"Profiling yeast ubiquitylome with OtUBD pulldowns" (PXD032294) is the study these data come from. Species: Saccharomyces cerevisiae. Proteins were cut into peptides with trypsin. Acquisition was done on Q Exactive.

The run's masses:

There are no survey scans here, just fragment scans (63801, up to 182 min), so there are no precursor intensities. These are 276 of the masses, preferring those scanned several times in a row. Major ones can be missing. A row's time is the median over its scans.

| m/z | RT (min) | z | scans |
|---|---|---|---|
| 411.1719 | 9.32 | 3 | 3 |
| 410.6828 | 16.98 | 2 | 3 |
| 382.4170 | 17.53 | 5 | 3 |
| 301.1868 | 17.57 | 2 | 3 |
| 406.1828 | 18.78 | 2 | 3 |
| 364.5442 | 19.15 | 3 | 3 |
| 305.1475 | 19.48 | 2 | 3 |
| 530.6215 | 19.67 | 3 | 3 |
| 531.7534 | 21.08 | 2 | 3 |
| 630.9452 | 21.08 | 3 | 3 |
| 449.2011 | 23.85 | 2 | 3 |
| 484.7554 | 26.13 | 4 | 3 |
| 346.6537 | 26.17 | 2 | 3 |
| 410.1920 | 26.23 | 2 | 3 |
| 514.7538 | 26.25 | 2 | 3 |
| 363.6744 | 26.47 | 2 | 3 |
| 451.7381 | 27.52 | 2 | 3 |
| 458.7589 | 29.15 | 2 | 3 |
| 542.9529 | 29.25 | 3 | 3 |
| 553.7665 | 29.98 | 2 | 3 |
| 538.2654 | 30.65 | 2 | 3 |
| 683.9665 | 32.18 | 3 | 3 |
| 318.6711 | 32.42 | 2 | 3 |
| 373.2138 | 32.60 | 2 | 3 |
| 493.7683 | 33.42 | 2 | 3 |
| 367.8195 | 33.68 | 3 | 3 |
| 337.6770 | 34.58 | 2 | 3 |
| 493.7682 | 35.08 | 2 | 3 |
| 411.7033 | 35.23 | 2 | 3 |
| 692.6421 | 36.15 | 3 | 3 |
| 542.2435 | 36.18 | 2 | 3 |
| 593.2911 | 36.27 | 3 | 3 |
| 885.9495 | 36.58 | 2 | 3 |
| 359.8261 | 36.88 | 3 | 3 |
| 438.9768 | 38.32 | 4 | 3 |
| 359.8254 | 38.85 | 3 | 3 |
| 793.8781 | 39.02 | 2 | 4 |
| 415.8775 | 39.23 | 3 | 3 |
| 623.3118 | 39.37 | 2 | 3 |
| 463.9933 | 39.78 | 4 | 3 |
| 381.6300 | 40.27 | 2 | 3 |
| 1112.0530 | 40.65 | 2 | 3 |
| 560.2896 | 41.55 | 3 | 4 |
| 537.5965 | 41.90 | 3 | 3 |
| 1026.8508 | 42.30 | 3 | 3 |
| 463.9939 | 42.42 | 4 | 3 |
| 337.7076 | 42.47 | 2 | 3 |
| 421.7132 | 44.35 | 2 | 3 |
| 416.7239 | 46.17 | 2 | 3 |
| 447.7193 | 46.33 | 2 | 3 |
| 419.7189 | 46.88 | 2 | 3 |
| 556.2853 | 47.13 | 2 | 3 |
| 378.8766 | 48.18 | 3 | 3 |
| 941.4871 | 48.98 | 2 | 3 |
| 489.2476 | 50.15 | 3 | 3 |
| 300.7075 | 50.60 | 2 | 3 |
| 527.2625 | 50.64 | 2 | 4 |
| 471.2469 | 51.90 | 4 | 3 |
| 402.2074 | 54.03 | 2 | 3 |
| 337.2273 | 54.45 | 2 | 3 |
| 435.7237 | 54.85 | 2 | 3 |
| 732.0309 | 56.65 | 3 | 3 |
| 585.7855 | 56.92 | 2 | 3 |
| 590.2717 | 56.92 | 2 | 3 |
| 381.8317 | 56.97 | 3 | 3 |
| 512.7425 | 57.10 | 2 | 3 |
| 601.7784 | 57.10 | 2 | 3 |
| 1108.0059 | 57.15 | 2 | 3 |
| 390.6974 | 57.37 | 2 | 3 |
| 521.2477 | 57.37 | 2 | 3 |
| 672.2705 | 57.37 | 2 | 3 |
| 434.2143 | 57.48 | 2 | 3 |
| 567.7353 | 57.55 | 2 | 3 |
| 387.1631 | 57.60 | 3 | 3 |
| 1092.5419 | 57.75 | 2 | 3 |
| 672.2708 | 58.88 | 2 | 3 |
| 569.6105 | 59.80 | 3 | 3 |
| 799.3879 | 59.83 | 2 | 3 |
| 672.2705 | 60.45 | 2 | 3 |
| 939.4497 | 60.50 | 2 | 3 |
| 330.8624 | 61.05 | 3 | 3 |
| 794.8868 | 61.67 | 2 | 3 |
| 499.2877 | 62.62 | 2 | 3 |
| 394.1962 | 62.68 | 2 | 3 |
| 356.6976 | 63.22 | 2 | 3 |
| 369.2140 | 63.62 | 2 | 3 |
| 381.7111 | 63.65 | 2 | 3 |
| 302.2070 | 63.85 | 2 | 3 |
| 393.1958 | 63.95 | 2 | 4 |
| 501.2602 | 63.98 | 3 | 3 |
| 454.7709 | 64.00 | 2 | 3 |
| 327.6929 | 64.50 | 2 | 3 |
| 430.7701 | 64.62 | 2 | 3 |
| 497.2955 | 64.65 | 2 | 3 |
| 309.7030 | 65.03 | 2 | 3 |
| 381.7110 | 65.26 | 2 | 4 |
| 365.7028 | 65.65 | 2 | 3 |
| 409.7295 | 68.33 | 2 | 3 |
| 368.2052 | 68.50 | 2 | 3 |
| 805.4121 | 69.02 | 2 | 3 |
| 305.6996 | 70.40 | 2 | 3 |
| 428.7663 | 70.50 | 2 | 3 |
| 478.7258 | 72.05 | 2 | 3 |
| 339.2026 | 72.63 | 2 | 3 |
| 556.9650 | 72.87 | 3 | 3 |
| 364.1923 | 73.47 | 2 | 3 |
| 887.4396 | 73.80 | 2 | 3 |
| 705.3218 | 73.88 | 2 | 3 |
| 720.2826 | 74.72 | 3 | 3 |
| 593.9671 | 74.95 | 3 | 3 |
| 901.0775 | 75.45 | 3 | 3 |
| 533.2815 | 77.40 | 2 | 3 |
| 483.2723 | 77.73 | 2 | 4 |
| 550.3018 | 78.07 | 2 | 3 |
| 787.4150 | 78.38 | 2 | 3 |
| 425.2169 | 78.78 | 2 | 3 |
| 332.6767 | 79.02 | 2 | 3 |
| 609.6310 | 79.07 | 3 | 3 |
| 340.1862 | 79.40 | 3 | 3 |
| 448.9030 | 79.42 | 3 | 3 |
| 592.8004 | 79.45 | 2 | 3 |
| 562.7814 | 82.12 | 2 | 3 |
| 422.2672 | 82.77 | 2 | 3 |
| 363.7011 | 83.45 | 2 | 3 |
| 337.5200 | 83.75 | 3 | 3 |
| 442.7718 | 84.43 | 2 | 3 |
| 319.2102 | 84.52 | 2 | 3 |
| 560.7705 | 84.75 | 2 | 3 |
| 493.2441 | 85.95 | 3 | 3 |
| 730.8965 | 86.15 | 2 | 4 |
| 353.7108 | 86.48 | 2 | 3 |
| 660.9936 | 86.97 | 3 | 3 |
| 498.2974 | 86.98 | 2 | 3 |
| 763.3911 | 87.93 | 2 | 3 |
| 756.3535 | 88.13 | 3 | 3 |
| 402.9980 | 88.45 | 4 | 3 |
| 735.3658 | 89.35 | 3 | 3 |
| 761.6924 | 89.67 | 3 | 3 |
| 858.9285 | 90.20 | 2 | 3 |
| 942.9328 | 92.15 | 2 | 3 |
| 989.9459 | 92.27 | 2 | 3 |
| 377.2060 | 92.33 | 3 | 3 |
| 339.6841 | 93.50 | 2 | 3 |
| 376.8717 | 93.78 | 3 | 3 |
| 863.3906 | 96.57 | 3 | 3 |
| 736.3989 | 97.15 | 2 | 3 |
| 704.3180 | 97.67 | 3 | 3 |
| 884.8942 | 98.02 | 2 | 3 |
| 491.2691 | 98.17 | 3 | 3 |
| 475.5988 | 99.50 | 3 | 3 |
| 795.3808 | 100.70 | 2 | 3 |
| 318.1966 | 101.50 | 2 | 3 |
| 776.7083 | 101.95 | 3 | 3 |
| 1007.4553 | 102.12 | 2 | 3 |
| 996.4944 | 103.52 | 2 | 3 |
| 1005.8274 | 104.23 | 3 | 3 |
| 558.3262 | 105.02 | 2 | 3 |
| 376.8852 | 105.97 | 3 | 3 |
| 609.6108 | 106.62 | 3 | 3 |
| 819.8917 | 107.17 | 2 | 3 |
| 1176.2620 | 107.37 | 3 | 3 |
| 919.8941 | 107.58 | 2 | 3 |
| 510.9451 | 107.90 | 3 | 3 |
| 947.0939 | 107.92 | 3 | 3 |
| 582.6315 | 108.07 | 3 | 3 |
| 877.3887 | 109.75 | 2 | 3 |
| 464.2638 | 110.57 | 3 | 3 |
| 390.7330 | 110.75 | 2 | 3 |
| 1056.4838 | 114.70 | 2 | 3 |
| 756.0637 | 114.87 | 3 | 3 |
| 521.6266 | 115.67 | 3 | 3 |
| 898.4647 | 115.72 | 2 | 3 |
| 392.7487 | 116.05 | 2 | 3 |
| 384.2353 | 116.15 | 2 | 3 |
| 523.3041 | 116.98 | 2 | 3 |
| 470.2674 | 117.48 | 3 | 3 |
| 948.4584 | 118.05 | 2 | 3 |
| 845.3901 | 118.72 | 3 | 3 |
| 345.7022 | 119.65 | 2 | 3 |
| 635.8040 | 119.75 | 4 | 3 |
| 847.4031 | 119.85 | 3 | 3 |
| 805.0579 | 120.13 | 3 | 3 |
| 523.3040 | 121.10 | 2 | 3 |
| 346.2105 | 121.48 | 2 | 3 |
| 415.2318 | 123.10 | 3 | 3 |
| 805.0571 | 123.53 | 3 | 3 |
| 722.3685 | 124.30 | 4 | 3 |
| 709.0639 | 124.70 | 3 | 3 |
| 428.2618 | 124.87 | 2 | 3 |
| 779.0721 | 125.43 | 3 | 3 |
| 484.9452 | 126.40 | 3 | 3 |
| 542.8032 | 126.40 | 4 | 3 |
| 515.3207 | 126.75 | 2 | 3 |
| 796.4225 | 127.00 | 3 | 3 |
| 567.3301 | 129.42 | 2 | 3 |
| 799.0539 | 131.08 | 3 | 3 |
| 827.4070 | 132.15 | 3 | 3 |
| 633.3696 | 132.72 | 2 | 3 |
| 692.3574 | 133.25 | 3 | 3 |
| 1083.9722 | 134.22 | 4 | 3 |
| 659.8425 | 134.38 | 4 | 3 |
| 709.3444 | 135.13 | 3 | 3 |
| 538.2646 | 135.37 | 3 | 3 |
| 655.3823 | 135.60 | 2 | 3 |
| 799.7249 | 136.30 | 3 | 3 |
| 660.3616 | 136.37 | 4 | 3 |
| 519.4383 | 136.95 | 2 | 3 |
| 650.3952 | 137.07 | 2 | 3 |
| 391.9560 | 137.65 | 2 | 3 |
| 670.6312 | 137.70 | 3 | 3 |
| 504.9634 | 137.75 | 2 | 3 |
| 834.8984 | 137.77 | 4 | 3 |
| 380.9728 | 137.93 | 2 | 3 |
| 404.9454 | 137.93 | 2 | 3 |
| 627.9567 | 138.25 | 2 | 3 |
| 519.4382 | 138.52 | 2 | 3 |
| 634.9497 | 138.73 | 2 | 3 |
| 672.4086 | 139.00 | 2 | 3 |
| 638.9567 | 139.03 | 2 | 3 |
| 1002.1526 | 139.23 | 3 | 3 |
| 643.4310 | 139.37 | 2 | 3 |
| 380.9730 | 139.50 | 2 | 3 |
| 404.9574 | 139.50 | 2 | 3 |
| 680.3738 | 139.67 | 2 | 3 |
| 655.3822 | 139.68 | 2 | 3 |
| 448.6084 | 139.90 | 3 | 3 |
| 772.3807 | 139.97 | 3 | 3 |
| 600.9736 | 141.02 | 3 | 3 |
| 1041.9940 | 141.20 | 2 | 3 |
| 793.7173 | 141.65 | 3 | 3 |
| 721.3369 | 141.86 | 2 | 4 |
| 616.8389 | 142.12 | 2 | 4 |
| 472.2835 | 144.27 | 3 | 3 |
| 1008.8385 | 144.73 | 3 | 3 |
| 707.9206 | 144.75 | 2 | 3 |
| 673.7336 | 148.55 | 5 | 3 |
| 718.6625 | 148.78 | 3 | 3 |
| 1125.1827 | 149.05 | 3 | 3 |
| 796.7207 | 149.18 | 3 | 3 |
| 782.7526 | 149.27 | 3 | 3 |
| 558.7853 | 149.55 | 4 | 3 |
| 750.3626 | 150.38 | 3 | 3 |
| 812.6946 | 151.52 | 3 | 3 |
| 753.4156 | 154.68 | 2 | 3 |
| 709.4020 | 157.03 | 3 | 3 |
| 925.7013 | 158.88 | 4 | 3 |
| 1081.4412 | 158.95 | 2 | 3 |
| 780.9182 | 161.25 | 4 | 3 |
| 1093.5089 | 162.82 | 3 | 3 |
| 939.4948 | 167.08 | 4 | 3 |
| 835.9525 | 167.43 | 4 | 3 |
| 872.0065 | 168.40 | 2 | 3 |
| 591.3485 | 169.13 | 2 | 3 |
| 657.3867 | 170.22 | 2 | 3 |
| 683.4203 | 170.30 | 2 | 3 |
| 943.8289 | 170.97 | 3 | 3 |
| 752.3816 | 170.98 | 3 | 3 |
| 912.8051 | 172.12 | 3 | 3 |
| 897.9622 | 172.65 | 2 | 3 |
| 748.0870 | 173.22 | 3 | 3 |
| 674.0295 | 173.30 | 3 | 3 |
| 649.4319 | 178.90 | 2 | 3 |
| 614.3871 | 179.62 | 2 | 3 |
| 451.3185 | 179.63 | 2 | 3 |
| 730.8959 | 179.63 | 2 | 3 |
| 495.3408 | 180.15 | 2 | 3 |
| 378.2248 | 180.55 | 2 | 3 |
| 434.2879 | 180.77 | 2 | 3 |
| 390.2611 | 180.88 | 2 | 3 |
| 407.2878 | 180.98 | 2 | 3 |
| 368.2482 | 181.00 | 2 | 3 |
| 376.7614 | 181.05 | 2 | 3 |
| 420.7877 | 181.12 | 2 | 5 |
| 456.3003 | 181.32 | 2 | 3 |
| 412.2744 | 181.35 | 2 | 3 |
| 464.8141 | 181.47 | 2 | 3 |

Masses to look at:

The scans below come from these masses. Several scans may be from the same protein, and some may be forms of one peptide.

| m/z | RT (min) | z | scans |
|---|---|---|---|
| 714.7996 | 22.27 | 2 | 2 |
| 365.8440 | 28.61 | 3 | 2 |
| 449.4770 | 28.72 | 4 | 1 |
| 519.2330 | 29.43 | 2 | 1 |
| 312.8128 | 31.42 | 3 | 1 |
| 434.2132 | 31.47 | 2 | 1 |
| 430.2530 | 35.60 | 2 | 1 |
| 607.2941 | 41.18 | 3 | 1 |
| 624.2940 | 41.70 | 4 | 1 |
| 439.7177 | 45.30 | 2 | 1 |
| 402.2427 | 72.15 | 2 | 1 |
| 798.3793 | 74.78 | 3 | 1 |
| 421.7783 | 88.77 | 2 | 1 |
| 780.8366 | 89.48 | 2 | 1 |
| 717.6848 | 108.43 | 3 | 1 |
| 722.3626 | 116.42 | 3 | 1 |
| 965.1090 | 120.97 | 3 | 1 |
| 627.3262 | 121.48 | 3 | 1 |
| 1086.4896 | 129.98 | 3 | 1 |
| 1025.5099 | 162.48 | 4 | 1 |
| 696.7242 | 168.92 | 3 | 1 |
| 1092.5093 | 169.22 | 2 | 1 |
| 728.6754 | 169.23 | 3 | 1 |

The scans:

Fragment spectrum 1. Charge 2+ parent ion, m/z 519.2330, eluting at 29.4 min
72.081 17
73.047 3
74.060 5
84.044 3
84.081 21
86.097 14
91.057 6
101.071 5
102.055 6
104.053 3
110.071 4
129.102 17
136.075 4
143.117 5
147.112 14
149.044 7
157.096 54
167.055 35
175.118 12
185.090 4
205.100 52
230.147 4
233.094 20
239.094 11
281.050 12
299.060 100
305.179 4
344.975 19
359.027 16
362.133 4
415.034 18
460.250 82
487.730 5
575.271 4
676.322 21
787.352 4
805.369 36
Peptide: TMETDPSTR
Posterior probability: 0.99
Not ruled out: none
Source protein: Polyamine transporter 4 (TPO4, Q12256)
Ion assignments: 74.060 -> a1, 84.044 -> Imm-E-H2O, 102.055 -> Imm-E, 104.053 -> Imm-M, 175.118 -> y1, 205.100 -> a2, 233.094 -> b2, 362.133 -> b3, 460.250 -> y4, 575.271 -> y5, 676.322 -> y6, 787.352 -> y7-H2O, 805.369 -> y7

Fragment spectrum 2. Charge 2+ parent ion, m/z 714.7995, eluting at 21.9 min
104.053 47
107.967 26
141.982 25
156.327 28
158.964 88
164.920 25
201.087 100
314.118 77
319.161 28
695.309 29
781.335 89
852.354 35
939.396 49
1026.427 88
Peptide: EAMASSASSSGGSN(deam)GK
Posterior probability: 0.80
Not ruled out: none
Source protein: Serine/threonine-protein kinase AKL1 (AKL1, P38080), if the peptide is right
Ion assignments: 104.053 -> Imm-M, 201.087 -> b2, 314.118 -> b3-H2O, 319.161 -> y3, 781.335 -> y9, 852.354 -> y10, 939.396 -> y11, 1026.427 -> y12

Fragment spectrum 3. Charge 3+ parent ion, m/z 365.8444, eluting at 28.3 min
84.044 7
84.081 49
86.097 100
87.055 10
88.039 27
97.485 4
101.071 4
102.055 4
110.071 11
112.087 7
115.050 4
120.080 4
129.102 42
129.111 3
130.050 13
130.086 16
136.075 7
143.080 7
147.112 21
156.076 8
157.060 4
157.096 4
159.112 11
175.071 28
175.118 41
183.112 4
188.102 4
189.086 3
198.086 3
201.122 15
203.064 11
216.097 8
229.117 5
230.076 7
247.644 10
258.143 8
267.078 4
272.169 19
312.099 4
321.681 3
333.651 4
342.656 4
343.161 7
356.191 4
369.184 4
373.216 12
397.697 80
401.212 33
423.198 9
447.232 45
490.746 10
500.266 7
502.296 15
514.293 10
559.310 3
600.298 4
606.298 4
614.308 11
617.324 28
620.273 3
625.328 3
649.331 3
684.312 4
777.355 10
Peptide: DSVGNEYRR
Posterior probability: 0.99
Not ruled out: none
Source protein: Endoplasmic reticulum vesicle protein 25 (ERV25, P54837)
Ion assignments: 84.044 -> Imm-E-H2O, 87.055 -> Imm-N, 88.039 -> a1, 102.055 -> Imm-E, 112.087 -> Imm-R-NH3, 136.075 -> Imm-Y, 175.071 -> a2, 175.118 -> y1, 203.064 -> b2, 247.644 -> y3²⁺, 369.184 -> y5²⁺, 397.697 -> y6²⁺, 447.232 -> y7²⁺, 490.746 -> y8²⁺, 606.298 -> y4-NH3, 777.355 -> y6-NH3

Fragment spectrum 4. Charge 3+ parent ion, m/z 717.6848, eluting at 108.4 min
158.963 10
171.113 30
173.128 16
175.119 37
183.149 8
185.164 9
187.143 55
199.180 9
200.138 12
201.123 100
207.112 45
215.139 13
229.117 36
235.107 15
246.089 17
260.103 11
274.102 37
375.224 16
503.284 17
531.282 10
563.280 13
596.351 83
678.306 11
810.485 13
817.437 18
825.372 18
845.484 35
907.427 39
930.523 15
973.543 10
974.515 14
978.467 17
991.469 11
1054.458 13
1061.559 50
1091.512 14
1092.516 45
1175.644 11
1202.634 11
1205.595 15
Peptide: GIM(ox)NISNTGGEMLTNVQVEK
Posterior probability: 0.80
Not ruled out: GIMNISNTGGEM(ox)LTNVQVEK [0.10]
Localization is not certain.
Source protein: Assembly chaperone of RPL4 (ACL4, Q03771)
Ion assignments (top candidate): 171.113 -> b2, 375.224 -> y3, 503.284 -> y4, 531.282 -> y9²⁺, 817.437 -> y7, 930.523 -> y8, 1061.559 -> y9

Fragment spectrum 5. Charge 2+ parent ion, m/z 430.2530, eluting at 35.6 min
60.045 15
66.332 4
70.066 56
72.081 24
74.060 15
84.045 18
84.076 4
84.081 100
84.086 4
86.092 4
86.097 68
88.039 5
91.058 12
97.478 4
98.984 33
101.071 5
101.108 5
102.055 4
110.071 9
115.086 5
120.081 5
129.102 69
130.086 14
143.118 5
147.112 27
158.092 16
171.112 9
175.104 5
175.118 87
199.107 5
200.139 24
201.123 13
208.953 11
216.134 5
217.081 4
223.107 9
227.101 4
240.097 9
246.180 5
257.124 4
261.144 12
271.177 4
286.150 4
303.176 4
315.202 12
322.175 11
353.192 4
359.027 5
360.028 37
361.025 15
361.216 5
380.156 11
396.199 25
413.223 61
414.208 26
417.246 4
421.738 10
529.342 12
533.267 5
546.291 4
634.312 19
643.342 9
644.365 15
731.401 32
Peptide: KSDLLQR
Posterior probability: 0.99
Not ruled out: none
Source protein: Altered inheritance of mitochondria protein 34, mitochondrial (AIM34, Q03673)
Ion assignments: 60.045 -> Imm-S, 84.045 -> Imm-Q-NH3, 84.081 -> Imm-K-NH3, 86.097 -> Imm-L/I, 88.039 -> Imm-D, 101.071 -> Imm-Q, 101.108 -> a1, 158.092 -> y1-NH3, 175.118 -> y1, 199.107 -> b2-NH3, 216.134 -> b2, 286.150 -> y2-NH3, 303.176 -> y2, 421.738 -> p-NH3²⁺, 529.342 -> y4, 644.365 -> y5, 731.401 -> y6

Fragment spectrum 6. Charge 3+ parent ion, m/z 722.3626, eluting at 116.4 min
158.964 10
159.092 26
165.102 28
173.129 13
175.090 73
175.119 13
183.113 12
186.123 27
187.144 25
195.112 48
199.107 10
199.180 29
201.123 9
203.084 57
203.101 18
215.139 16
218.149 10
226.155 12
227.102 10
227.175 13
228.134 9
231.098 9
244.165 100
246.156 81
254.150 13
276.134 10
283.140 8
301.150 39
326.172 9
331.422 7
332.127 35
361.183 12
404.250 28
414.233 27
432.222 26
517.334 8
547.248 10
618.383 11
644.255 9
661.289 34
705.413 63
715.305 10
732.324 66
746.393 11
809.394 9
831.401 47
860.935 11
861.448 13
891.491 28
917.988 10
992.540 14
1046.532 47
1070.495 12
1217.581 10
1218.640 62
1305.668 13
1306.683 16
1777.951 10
Peptide: AMELTEGKSPETWSTLGSIK
Posterior probability: 0.99
Not ruled out: none
Source protein: Assembly chaperone of RPL4 (ACL4, Q03771)
Ion assignments: 159.092 -> Imm-W, 175.090 -> a2, 203.084 -> b2, 332.127 -> b3, 404.250 -> y4, 517.334 -> y5, 618.383 -> y6, 705.413 -> y7, 732.324 -> b7, 860.935 -> y16²⁺, 891.491 -> y8, 992.540 -> y9, 1218.640 -> y11, 1305.668 -> y12

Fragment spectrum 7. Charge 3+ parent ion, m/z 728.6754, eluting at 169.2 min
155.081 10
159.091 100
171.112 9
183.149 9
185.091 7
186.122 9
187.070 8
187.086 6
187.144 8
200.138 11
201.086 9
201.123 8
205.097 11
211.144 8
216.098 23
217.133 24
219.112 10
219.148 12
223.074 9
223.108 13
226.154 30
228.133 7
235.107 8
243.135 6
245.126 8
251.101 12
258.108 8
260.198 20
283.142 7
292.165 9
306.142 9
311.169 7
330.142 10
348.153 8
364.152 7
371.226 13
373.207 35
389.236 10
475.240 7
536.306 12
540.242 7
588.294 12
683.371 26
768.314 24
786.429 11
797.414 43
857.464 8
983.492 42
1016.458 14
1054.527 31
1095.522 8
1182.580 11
Peptide: FGEAYEAFSQAWNFFELK
Posterior probability: 0.99
Not ruled out: none
Source protein: Assembly chaperone of RPL4 (ACL4, Q03771)
Ion assignments: 159.091 -> Imm-W, 187.070 -> internal GE, 187.086 -> b2-H2O, 201.086 -> internal EA, 205.097 -> b2, 216.098 -> internal SQ, 219.112 -> internal AF, 235.107 -> internal AY, 258.108 -> internal GEA, 260.198 -> y2, 306.142 -> a3, 330.142 -> internal EAF-H2O, 348.153 -> internal EAF, 371.226 -> y3-H2O, 389.236 -> y3, 536.306 -> y4, 683.371 -> y5, 768.314 -> b7, 797.414 -> y6, 983.492 -> y7, 1054.527 -> y8, 1182.580 -> y9

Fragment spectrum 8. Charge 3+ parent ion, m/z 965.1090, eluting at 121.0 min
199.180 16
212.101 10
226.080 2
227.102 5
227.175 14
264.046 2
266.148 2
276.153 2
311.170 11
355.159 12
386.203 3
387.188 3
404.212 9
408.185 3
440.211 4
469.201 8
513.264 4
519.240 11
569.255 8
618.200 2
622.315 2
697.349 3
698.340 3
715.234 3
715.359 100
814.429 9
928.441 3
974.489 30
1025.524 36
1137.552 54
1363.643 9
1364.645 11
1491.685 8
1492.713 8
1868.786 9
Peptide: LLVDDRFDYPEQNC(mmts)NPNVPVDQEK
Posterior probability: 0.90
Not ruled out: none
Source protein: E3 ubiquitin-protein ligase MAG2 (MAG2, Q06436)
Ion assignments: 199.180 -> a2, 212.101 -> internal NP, 227.102 -> internal PE, 227.175 -> b2, 264.046 -> internal NC(mmts), 276.153 -> y2, 311.170 -> internal PNV, 355.159 -> internal PEQ, 386.203 -> y3-H2O, 387.188 -> y3-NH3, 404.212 -> y3, 440.211 -> internal PVDQ, 469.201 -> internal PEQN, 513.264 -> y9²⁺, 519.240 -> y4, 569.255 -> internal PVDQE, 618.200 -> internal PEQNC(mmts), 622.315 -> internal PNVPVD, 697.349 -> y6-H2O, 698.340 -> y6-NH3, 715.359 -> y6, 814.429 -> y7, 974.489 -> b8, 1025.524 -> y9, 1137.552 -> b9, 1363.643 -> b11, 1364.645 -> b11 isotope, 1868.786 -> b15

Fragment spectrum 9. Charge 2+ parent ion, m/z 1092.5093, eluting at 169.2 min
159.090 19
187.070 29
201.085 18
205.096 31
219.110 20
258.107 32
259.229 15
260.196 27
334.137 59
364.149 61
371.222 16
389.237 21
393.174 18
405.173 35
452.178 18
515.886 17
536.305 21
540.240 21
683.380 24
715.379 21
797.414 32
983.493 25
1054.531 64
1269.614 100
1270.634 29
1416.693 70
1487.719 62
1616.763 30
The same neutral mass as scan 7, at another charge and at about the same time. Shared peaks include scan 7's b2, y2, y3, y4, y5, y6, y7 and y8.
Peptide: FGEAYEAFSQAWNFFELK
Posterior probability: 0.99
Not ruled out: none
Source protein: Assembly chaperone of RPL4 (ACL4, Q03771)
Ion assignments: 159.090 -> Imm-W, 187.070 -> internal GE, 201.085 -> internal EA, 205.096 -> b2, 219.110 -> internal AF, 258.107 -> internal GEA, 260.196 -> y2, 334.137 -> b3, 364.149 -> internal EAY, 371.222 -> y3-H2O, 389.237 -> y3, 405.173 -> b4, 536.305 -> y4, 683.380 -> y5, 797.414 -> y6, 983.493 -> y7, 1054.531 -> y8, 1269.614 -> y10, 1416.693 -> y11, 1487.719 -> y12, 1616.763 -> y13

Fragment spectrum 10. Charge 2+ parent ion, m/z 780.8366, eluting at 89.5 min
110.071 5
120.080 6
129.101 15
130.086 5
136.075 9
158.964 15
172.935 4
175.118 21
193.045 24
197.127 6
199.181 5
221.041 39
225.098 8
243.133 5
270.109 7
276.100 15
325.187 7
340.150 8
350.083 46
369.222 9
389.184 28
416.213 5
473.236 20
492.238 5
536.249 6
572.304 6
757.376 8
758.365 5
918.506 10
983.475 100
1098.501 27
Peptide: AC(mmts)ELDPEGQVGGPDK
Posterior probability: 0.99
Not ruled out: none
Source protein: Assembly chaperone of RPL4 (ACL4, Q03771)
Ion assignments: 129.101 -> y1-H2O, 130.086 -> y1-NH3, 193.045 -> a2, 221.041 -> b2, 243.133 -> internal EL, 270.109 -> internal GPD, 350.083 -> b3, 416.213 -> y4, 473.236 -> y5, 492.238 -> y10²⁺, 572.304 -> y6, 757.376 -> y8, 983.475 -> y10, 1098.501 -> y11

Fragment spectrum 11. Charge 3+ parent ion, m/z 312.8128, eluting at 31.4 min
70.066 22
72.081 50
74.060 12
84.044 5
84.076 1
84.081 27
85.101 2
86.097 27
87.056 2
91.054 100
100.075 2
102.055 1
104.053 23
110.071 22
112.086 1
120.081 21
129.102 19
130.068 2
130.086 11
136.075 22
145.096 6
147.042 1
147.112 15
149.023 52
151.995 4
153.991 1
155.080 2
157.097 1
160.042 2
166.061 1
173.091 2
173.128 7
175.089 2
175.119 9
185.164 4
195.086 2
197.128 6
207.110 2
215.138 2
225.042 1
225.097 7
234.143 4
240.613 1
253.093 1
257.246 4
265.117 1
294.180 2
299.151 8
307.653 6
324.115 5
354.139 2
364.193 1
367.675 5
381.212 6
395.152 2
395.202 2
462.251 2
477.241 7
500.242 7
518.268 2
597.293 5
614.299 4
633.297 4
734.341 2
Peptide: MATDHSFK
Posterior probability: 0.99
Not ruled out: none
Source protein: High osmolarity signaling protein SHO1 (SHO1, P40073)
Ion assignments: 74.060 -> y1²⁺, 84.081 -> Imm-K-NH3, 104.053 -> Imm-M, 110.071 -> Imm-H, 120.081 -> Imm-F, 129.102 -> y1-H2O, 130.086 -> y1-NH3, 147.112 -> y1, 175.089 -> a2, 294.180 -> y2, 354.139 -> internal TDH, 367.675 -> y6²⁺, 381.212 -> y3, 518.268 -> y4, 633.297 -> y5, 734.341 -> y6

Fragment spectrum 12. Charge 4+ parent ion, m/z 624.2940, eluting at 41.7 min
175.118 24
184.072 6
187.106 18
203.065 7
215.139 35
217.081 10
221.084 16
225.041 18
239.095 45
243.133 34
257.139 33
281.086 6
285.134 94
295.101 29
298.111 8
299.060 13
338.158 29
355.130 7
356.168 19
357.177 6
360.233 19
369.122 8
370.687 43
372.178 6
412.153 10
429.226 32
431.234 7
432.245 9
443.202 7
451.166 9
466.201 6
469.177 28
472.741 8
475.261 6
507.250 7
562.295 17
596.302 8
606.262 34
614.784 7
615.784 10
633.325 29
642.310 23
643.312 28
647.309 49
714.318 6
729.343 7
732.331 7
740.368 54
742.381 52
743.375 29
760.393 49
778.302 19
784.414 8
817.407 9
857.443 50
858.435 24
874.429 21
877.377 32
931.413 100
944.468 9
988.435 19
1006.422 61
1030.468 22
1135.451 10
Peptide: IRQEDSSDVTDSTDSPPTSN(deam)GKR with an M+1 precursor
Posterior probability: 0.70
Not ruled out: none
Source protein: E3 ubiquitin-protein ligase MAG2 (MAG2, Q06436), if the peptide is right
Ion assignments: 175.118 -> y1, 356.168 -> b6-H2O²⁺, 360.233 -> y3, 372.178 -> y7-NH3²⁺, 429.226 -> y8²⁺, 466.201 -> b8²⁺, 472.741 -> y9²⁺, 475.261 -> y4, 562.295 -> y5, 614.784 -> b11-H2O²⁺, 615.784 -> y12-NH3²⁺, 642.310 -> b5, 643.312 -> b5 isotope, 729.343 -> b6, 732.331 -> y14²⁺, 742.381 -> y7-H2O, 743.375 -> y7-NH3, 760.393 -> y7, 857.443 -> y8, 931.413 -> b8, 944.468 -> y9, 1030.468 -> b9

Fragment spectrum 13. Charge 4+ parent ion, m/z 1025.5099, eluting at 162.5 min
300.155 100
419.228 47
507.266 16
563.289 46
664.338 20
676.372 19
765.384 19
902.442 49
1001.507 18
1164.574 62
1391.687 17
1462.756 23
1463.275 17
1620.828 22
Peptide: LADFGSTSTC(mmts)FPIVTTHQDIALLTQNIYVHTTPQYR with an M+1 precursor
Posterior probability: 0.90
Not ruled out: none
Source protein: Serine/threonine-protein kinase AKL1 (AKL1, P38080)
Ion assignments: 300.155 -> b3, 507.266 -> y12³⁺, 563.289 -> y4, 664.338 -> y5, 765.384 -> y6, 902.442 -> y7, 1001.507 -> y8, 1164.574 -> y9, 1391.687 -> y11, 1620.828 -> y13

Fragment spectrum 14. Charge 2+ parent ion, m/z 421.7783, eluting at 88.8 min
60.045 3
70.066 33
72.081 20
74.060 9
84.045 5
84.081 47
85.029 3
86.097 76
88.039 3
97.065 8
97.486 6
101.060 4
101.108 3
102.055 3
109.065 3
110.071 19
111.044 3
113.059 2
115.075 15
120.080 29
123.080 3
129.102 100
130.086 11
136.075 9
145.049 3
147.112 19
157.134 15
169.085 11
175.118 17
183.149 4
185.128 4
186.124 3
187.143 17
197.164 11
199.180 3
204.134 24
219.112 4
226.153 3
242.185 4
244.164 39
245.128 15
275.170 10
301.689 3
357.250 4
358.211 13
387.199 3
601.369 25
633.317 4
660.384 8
Peptide: KIPFLPK
Posterior probability: 0.90
Not ruled out: none
Source protein: E3 ubiquitin-protein ligase MAG2 (MAG2, Q06436)
Ion assignments: 70.066 -> Imm-P, 84.081 -> Imm-K-NH3, 86.097 -> Imm-L/I, 101.108 -> a1, 120.080 -> Imm-F, 129.102 -> y1-H2O, 130.086 -> y1-NH3, 147.112 -> y1, 226.153 -> y2-H2O, 242.185 -> b2, 244.164 -> y2, 357.250 -> y3, 358.211 -> internal IPF, 601.369 -> y5

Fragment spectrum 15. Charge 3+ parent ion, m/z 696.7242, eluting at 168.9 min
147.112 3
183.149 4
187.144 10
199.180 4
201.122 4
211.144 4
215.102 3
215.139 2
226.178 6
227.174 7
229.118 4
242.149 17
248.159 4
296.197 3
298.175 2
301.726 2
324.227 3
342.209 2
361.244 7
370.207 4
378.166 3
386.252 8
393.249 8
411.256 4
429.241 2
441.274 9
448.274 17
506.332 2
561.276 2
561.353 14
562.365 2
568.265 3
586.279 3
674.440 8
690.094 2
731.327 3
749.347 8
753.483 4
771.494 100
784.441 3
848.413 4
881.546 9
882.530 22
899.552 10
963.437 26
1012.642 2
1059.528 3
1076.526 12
Peptide: AGLQSEYVDLLQPLLSLTK
Posterior probability: 0.99
Not ruled out: none
Source protein: Assembly chaperone of RPL4 (ACL4, Q03771)
Ion assignments: 147.112 -> y1, 183.149 -> internal PL-CO, 187.144 -> internal LT-CO, 199.180 -> internal LL-CO, 201.122 -> internal LS, 211.144 -> internal PL, 215.102 -> internal VD, 215.139 -> internal LT, 227.174 -> internal LL, 229.118 -> internal DL, 242.149 -> b3, 248.159 -> y2, 324.227 -> internal PLL, 361.244 -> y3, 370.207 -> b4, 378.166 -> internal YVD, 386.252 -> y7²⁺, 411.256 -> internal PLLS, 441.274 -> y8-H2O²⁺, 448.274 -> y4, 561.353 -> y5, 568.265 -> b6-H2O, 586.279 -> b6, 674.440 -> y6, 731.327 -> b7-H2O, 749.347 -> b7, 753.483 -> y7-H2O, 771.494 -> y7, 848.413 -> b8, 881.546 -> y8-H2O, 882.530 -> y8-NH3, 899.552 -> y8, 963.437 -> b9, 1012.642 -> y9, 1076.526 -> b10

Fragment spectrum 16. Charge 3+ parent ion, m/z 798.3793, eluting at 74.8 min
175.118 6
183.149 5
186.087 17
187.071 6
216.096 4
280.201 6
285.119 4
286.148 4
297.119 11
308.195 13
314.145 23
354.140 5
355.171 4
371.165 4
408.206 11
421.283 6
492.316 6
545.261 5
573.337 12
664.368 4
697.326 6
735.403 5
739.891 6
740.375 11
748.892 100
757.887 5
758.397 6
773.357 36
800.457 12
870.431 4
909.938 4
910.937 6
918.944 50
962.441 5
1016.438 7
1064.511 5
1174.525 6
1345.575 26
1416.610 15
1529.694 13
Peptide: NAQGGEPPILAGNSANEPMHSSSK
Posterior probability: 0.99
Not ruled out: none
Source protein: Serine/threonine-protein kinase AKL1 (AKL1, P38080)
Ion assignments: 186.087 -> b2, 187.071 -> internal GE, 286.148 -> a3, 297.119 -> b3-NH3, 308.195 -> internal PPI, 314.145 -> b3, 354.140 -> b4-NH3, 371.165 -> b4, 408.206 -> y4, 492.316 -> internal PPILA, 545.261 -> y5, 773.357 -> y7, 909.938 -> y18-H2O²⁺, 918.944 -> y18²⁺, 1016.438 -> y9, 1174.525 -> y11, 1345.575 -> y13, 1416.610 -> y14, 1529.694 -> y15

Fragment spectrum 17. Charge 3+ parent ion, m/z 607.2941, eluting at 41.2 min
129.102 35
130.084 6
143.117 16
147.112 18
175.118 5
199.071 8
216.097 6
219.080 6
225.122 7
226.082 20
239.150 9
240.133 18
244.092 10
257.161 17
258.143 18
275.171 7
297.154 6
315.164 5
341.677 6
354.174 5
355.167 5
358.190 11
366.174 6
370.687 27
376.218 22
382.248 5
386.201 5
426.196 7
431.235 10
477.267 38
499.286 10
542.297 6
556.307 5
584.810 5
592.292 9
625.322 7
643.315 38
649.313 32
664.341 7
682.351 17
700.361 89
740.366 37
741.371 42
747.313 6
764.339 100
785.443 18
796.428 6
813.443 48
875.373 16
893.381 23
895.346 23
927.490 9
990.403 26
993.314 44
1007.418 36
Peptide: KQEIGSGINEN(deam)GDTTQK
Posterior probability: 0.99
Not ruled out: none
Source protein: Assembly chaperone of RPL4 (ACL4, Q03771)
Ion assignments: 129.102 -> y1-H2O, 130.084 -> y1-NH3, 147.112 -> y1, 216.097 -> internal NE-CO, 226.082 -> internal NE-H2O, 239.150 -> b2-H2O, 240.133 -> b2-NH3, 244.092 -> internal NE, 257.161 -> b2, 258.143 -> y2-NH3, 275.171 -> y2, 315.164 -> internal IGSG, 341.677 -> b7-H2O²⁺, 376.218 -> y3, 386.201 -> b3, 477.267 -> y4, 499.286 -> b4, 556.307 -> b5, 592.292 -> y5, 625.322 -> b6-H2O, 649.313 -> y6, 682.351 -> b7-H2O, 700.361 -> b7, 747.313 -> y7-NH3, 764.339 -> y7, 813.443 -> b8, 875.373 -> y8-H2O, 893.381 -> y8, 927.490 -> b9, 990.403 -> y9-NH3, 1007.418 -> y9

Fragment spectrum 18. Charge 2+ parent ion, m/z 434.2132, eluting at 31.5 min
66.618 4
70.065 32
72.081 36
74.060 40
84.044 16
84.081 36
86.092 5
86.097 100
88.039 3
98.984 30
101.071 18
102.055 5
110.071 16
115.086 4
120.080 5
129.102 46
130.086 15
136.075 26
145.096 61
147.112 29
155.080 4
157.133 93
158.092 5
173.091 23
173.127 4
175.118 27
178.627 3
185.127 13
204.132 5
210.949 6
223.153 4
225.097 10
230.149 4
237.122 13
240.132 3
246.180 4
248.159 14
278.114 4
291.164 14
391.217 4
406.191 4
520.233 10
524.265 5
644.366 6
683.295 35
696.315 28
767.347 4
Peptide: AIYNDSGK
Posterior probability: 0.99
Not ruled out: none
Source protein: E3 ubiquitin-protein ligase MAG2 (MAG2, Q06436)
Ion assignments: 84.081 -> Imm-K-NH3, 86.097 -> Imm-L/I, 88.039 -> Imm-D, 129.102 -> y1-H2O, 130.086 -> y1-NH3, 136.075 -> Imm-Y, 147.112 -> y1, 157.133 -> a2, 185.127 -> b2, 204.132 -> y2, 291.164 -> y3, 406.191 -> y4, 520.233 -> y5, 683.295 -> y6

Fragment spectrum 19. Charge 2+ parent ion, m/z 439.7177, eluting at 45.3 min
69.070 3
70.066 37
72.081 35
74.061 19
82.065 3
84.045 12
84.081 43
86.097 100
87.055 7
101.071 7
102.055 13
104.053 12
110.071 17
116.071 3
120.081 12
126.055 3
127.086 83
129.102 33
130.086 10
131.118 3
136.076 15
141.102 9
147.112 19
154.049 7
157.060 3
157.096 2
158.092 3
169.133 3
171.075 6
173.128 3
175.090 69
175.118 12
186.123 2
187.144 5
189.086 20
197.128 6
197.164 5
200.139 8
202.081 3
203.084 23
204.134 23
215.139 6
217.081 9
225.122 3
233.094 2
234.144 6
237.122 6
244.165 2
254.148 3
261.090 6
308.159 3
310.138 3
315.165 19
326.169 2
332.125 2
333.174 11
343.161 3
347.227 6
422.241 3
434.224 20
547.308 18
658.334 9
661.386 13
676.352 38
Peptide: AMELTEGK
Posterior probability: 0.99
Not ruled out: none
Source protein: Assembly chaperone of RPL4 (ACL4, Q03771)
Ion assignments: 74.061 -> Imm-T, 84.045 -> Imm-E-H2O, 84.081 -> Imm-K-NH3, 86.097 -> Imm-L/I, 102.055 -> Imm-E, 104.053 -> Imm-M, 129.102 -> y1-H2O, 130.086 -> y1-NH3, 147.112 -> y1, 175.090 -> a2, 186.123 -> y2-H2O, 187.144 -> internal LT-CO, 197.128 -> internal LT-H2O, 203.084 -> b2, 204.134 -> y2, 215.139 -> internal LT, 233.094 -> internal ME-CO, 261.090 -> internal ME, 315.165 -> y3-H2O, 332.125 -> b3, 333.174 -> y3, 434.224 -> y4, 547.308 -> y5, 658.334 -> y6-H2O, 676.352 -> y6

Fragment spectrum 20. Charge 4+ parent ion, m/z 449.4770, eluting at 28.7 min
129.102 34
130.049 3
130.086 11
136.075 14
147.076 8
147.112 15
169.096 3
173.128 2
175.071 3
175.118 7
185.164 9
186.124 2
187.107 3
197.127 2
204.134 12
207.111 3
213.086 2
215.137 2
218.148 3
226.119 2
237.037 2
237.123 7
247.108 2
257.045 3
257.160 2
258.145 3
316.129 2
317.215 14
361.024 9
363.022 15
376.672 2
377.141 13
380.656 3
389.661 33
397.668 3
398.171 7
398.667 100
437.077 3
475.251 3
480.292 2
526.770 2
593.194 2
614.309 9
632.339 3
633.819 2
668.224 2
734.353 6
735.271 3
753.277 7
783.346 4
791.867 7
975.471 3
Peptide: IVDSNYKEENKEQAK
Posterior probability: 0.99
Not ruled out: none
Source protein: Protein SSO1 (SSO1, P32867)
Ion assignments: 129.102 -> y1-H2O, 130.086 -> y1-NH3, 136.075 -> Imm-Y, 147.112 -> y1, 185.164 -> a2, 218.148 -> y2, 475.251 -> y4, 633.819 -> y10²⁺, 734.353 -> y12²⁺, 791.867 -> y13²⁺, 975.471 -> y8

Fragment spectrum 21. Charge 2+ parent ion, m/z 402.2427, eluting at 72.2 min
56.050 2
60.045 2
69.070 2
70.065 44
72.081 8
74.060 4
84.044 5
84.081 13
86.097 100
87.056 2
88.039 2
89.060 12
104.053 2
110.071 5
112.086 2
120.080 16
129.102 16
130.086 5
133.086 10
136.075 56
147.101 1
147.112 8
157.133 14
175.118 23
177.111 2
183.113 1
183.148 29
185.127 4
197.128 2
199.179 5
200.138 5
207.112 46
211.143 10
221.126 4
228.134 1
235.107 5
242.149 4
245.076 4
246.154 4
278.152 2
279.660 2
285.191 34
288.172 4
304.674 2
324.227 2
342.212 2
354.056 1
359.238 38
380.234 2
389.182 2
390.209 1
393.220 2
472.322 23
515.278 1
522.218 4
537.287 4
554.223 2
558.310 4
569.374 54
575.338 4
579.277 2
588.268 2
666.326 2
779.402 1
Peptide: AYPILAR
Posterior probability: 0.99
Not ruled out: none
Source protein: Assembly chaperone of RPL4 (ACL4, Q03771)
Ion assignments: 70.065 -> Imm-P, 86.097 -> Imm-L/I, 112.086 -> Imm-R-NH3, 136.075 -> Imm-Y, 157.133 -> internal LA-CO, 175.118 -> y1, 183.148 -> internal PI-CO, 185.127 -> internal LA, 207.112 -> a2, 211.143 -> internal PI, 235.107 -> b2, 246.154 -> y2, 285.191 -> y5²⁺, 324.227 -> internal PIL, 342.212 -> y3-NH3, 359.238 -> y3, 472.322 -> y4, 569.374 -> y5

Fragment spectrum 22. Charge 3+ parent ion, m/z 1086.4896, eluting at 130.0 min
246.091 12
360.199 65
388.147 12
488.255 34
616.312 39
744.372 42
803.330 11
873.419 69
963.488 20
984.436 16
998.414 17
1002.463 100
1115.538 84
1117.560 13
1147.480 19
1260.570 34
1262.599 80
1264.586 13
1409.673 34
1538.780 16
Peptide: MNVAYHSTNELSNDASNFFLEEQQQGQR
Posterior probability: 0.90
Not ruled out: none
Source protein: Serine/threonine-protein kinase AKL1 (AKL1, P38080)
Ion assignments: 246.091 -> b2, 360.199 -> y3, 388.147 -> internal SNDA, 488.255 -> y4, 616.312 -> y5, 744.372 -> y6, 873.419 -> y7, 984.436 -> y8-H2O, 998.414 -> b18²⁺, 1002.463 -> y8, 1115.538 -> y9, 1147.480 -> b10, 1260.570 -> b11, 1262.599 -> y10, 1409.673 -> y11

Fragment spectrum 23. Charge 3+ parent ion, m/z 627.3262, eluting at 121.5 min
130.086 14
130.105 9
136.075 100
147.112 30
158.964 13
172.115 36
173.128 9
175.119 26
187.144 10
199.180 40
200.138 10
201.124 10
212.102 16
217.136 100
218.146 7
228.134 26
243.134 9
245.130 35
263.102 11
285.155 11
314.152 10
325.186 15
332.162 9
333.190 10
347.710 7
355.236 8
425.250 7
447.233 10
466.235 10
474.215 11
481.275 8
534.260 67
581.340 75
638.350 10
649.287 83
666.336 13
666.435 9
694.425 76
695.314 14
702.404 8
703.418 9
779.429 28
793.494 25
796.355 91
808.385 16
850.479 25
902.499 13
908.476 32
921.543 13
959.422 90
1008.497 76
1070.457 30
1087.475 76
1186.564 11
Peptide: LKGAPNIVQYFDSNASR
Posterior probability: 0.99
Not ruled out: none
Source protein: Serine/threonine-protein kinase AKL1 (AKL1, P38080)
Ion assignments: 136.075 -> Imm-Y, 175.119 -> y1, 200.138 -> internal NI-CO, 212.102 -> internal PN, 228.134 -> internal NI, 263.102 -> internal FD, 325.186 -> internal PNI, 333.190 -> y3, 347.710 -> b7²⁺, 447.233 -> y4, 534.260 -> y5, 581.340 -> b6, 649.287 -> y6, 694.425 -> b7, 793.494 -> b8, 796.355 -> y7, 921.543 -> b9, 959.422 -> y8, 1070.457 -> y9-NH3, 1087.475 -> y9, 1186.564 -> y10

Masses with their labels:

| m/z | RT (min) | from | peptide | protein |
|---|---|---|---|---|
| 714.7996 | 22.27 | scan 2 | EAMASSASSSGGSN(deam)GK (uncertain) | AKL1, if the peptide is right |
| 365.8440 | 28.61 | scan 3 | DSVGNEYRR | ERV25 |
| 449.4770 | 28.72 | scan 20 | IVDSNYKEENKEQAK | SSO1 |
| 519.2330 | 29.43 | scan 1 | TMETDPSTR | TPO4 |
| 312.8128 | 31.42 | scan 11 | MATDHSFK | SHO1 |
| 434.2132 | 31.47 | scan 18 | AIYNDSGK | MAG2 |
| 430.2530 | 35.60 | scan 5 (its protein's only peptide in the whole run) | KSDLLQR | AIM34 (rests on one peptide) |
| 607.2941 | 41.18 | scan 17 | KQEIGSGINEN(deam)GDTTQK | ACL4 |
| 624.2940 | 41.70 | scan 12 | IRQEDSSDVTDSTDSPPTSN(deam)GKR with an M+1 precursor (uncertain) | MAG2, if the peptide is right |
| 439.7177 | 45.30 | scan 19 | AMELTEGK | ACL4 |
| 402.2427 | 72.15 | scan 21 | AYPILAR | ACL4 |
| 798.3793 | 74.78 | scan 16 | NAQGGEPPILAGNSANEPMHSSSK | AKL1 |
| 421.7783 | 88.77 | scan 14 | KIPFLPK | MAG2 |
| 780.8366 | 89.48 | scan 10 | AC(mmts)ELDPEGQVGGPDK | ACL4 |
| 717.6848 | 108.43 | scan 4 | GIM(ox)NISNTGGEMLTNVQVEK (site uncertain) | ACL4 |
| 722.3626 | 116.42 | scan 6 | AMELTEGKSPETWSTLGSIK | ACL4 |
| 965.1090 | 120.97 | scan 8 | LLVDDRFDYPEQNC(mmts)NPNVPVDQEK | MAG2 |
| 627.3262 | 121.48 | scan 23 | LKGAPNIVQYFDSNASR | AKL1 |
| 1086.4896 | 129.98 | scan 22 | MNVAYHSTNELSNDASNFFLEEQQQGQR | AKL1 |
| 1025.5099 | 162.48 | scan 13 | LADFGSTSTC(mmts)FPIVTTHQDIALLTQNIYVHTTPQYR with an M+1 precursor | AKL1 |
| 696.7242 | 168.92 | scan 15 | AGLQSEYVDLLQPLLSLTK | ACL4 |
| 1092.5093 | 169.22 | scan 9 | FGEAYEAFSQAWNFFELK | ACL4 |
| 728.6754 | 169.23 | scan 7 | FGEAYEAFSQAWNFFELK | ACL4 |

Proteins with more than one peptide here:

- Scans 4, 6, 7, 9, 10, 15, 17, 19 and 21: 8 peptides of Assembly chaperone of RPL4 (ACL4, Q03771). These scans cover residues 61-82, 102-121, 154-173 and 179-232 of its 387 residues.
- Scans 8, 14 and 18: 3 peptides of E3 ubiquitin-protein ligase MAG2 (MAG2, Q06436). These scans cover residues 160-183, 353-360 and 492-498 of its 670 residues. Scan 12 may belong here too.
- Scans 13, 16, 22 and 23: 4 peptides of Serine/threonine-protein kinase AKL1 (AKL1, P38080). These scans cover residues 101-117, 197-232, 568-595 and 769-792 of its 1108 residues. Scan 2 may belong here too.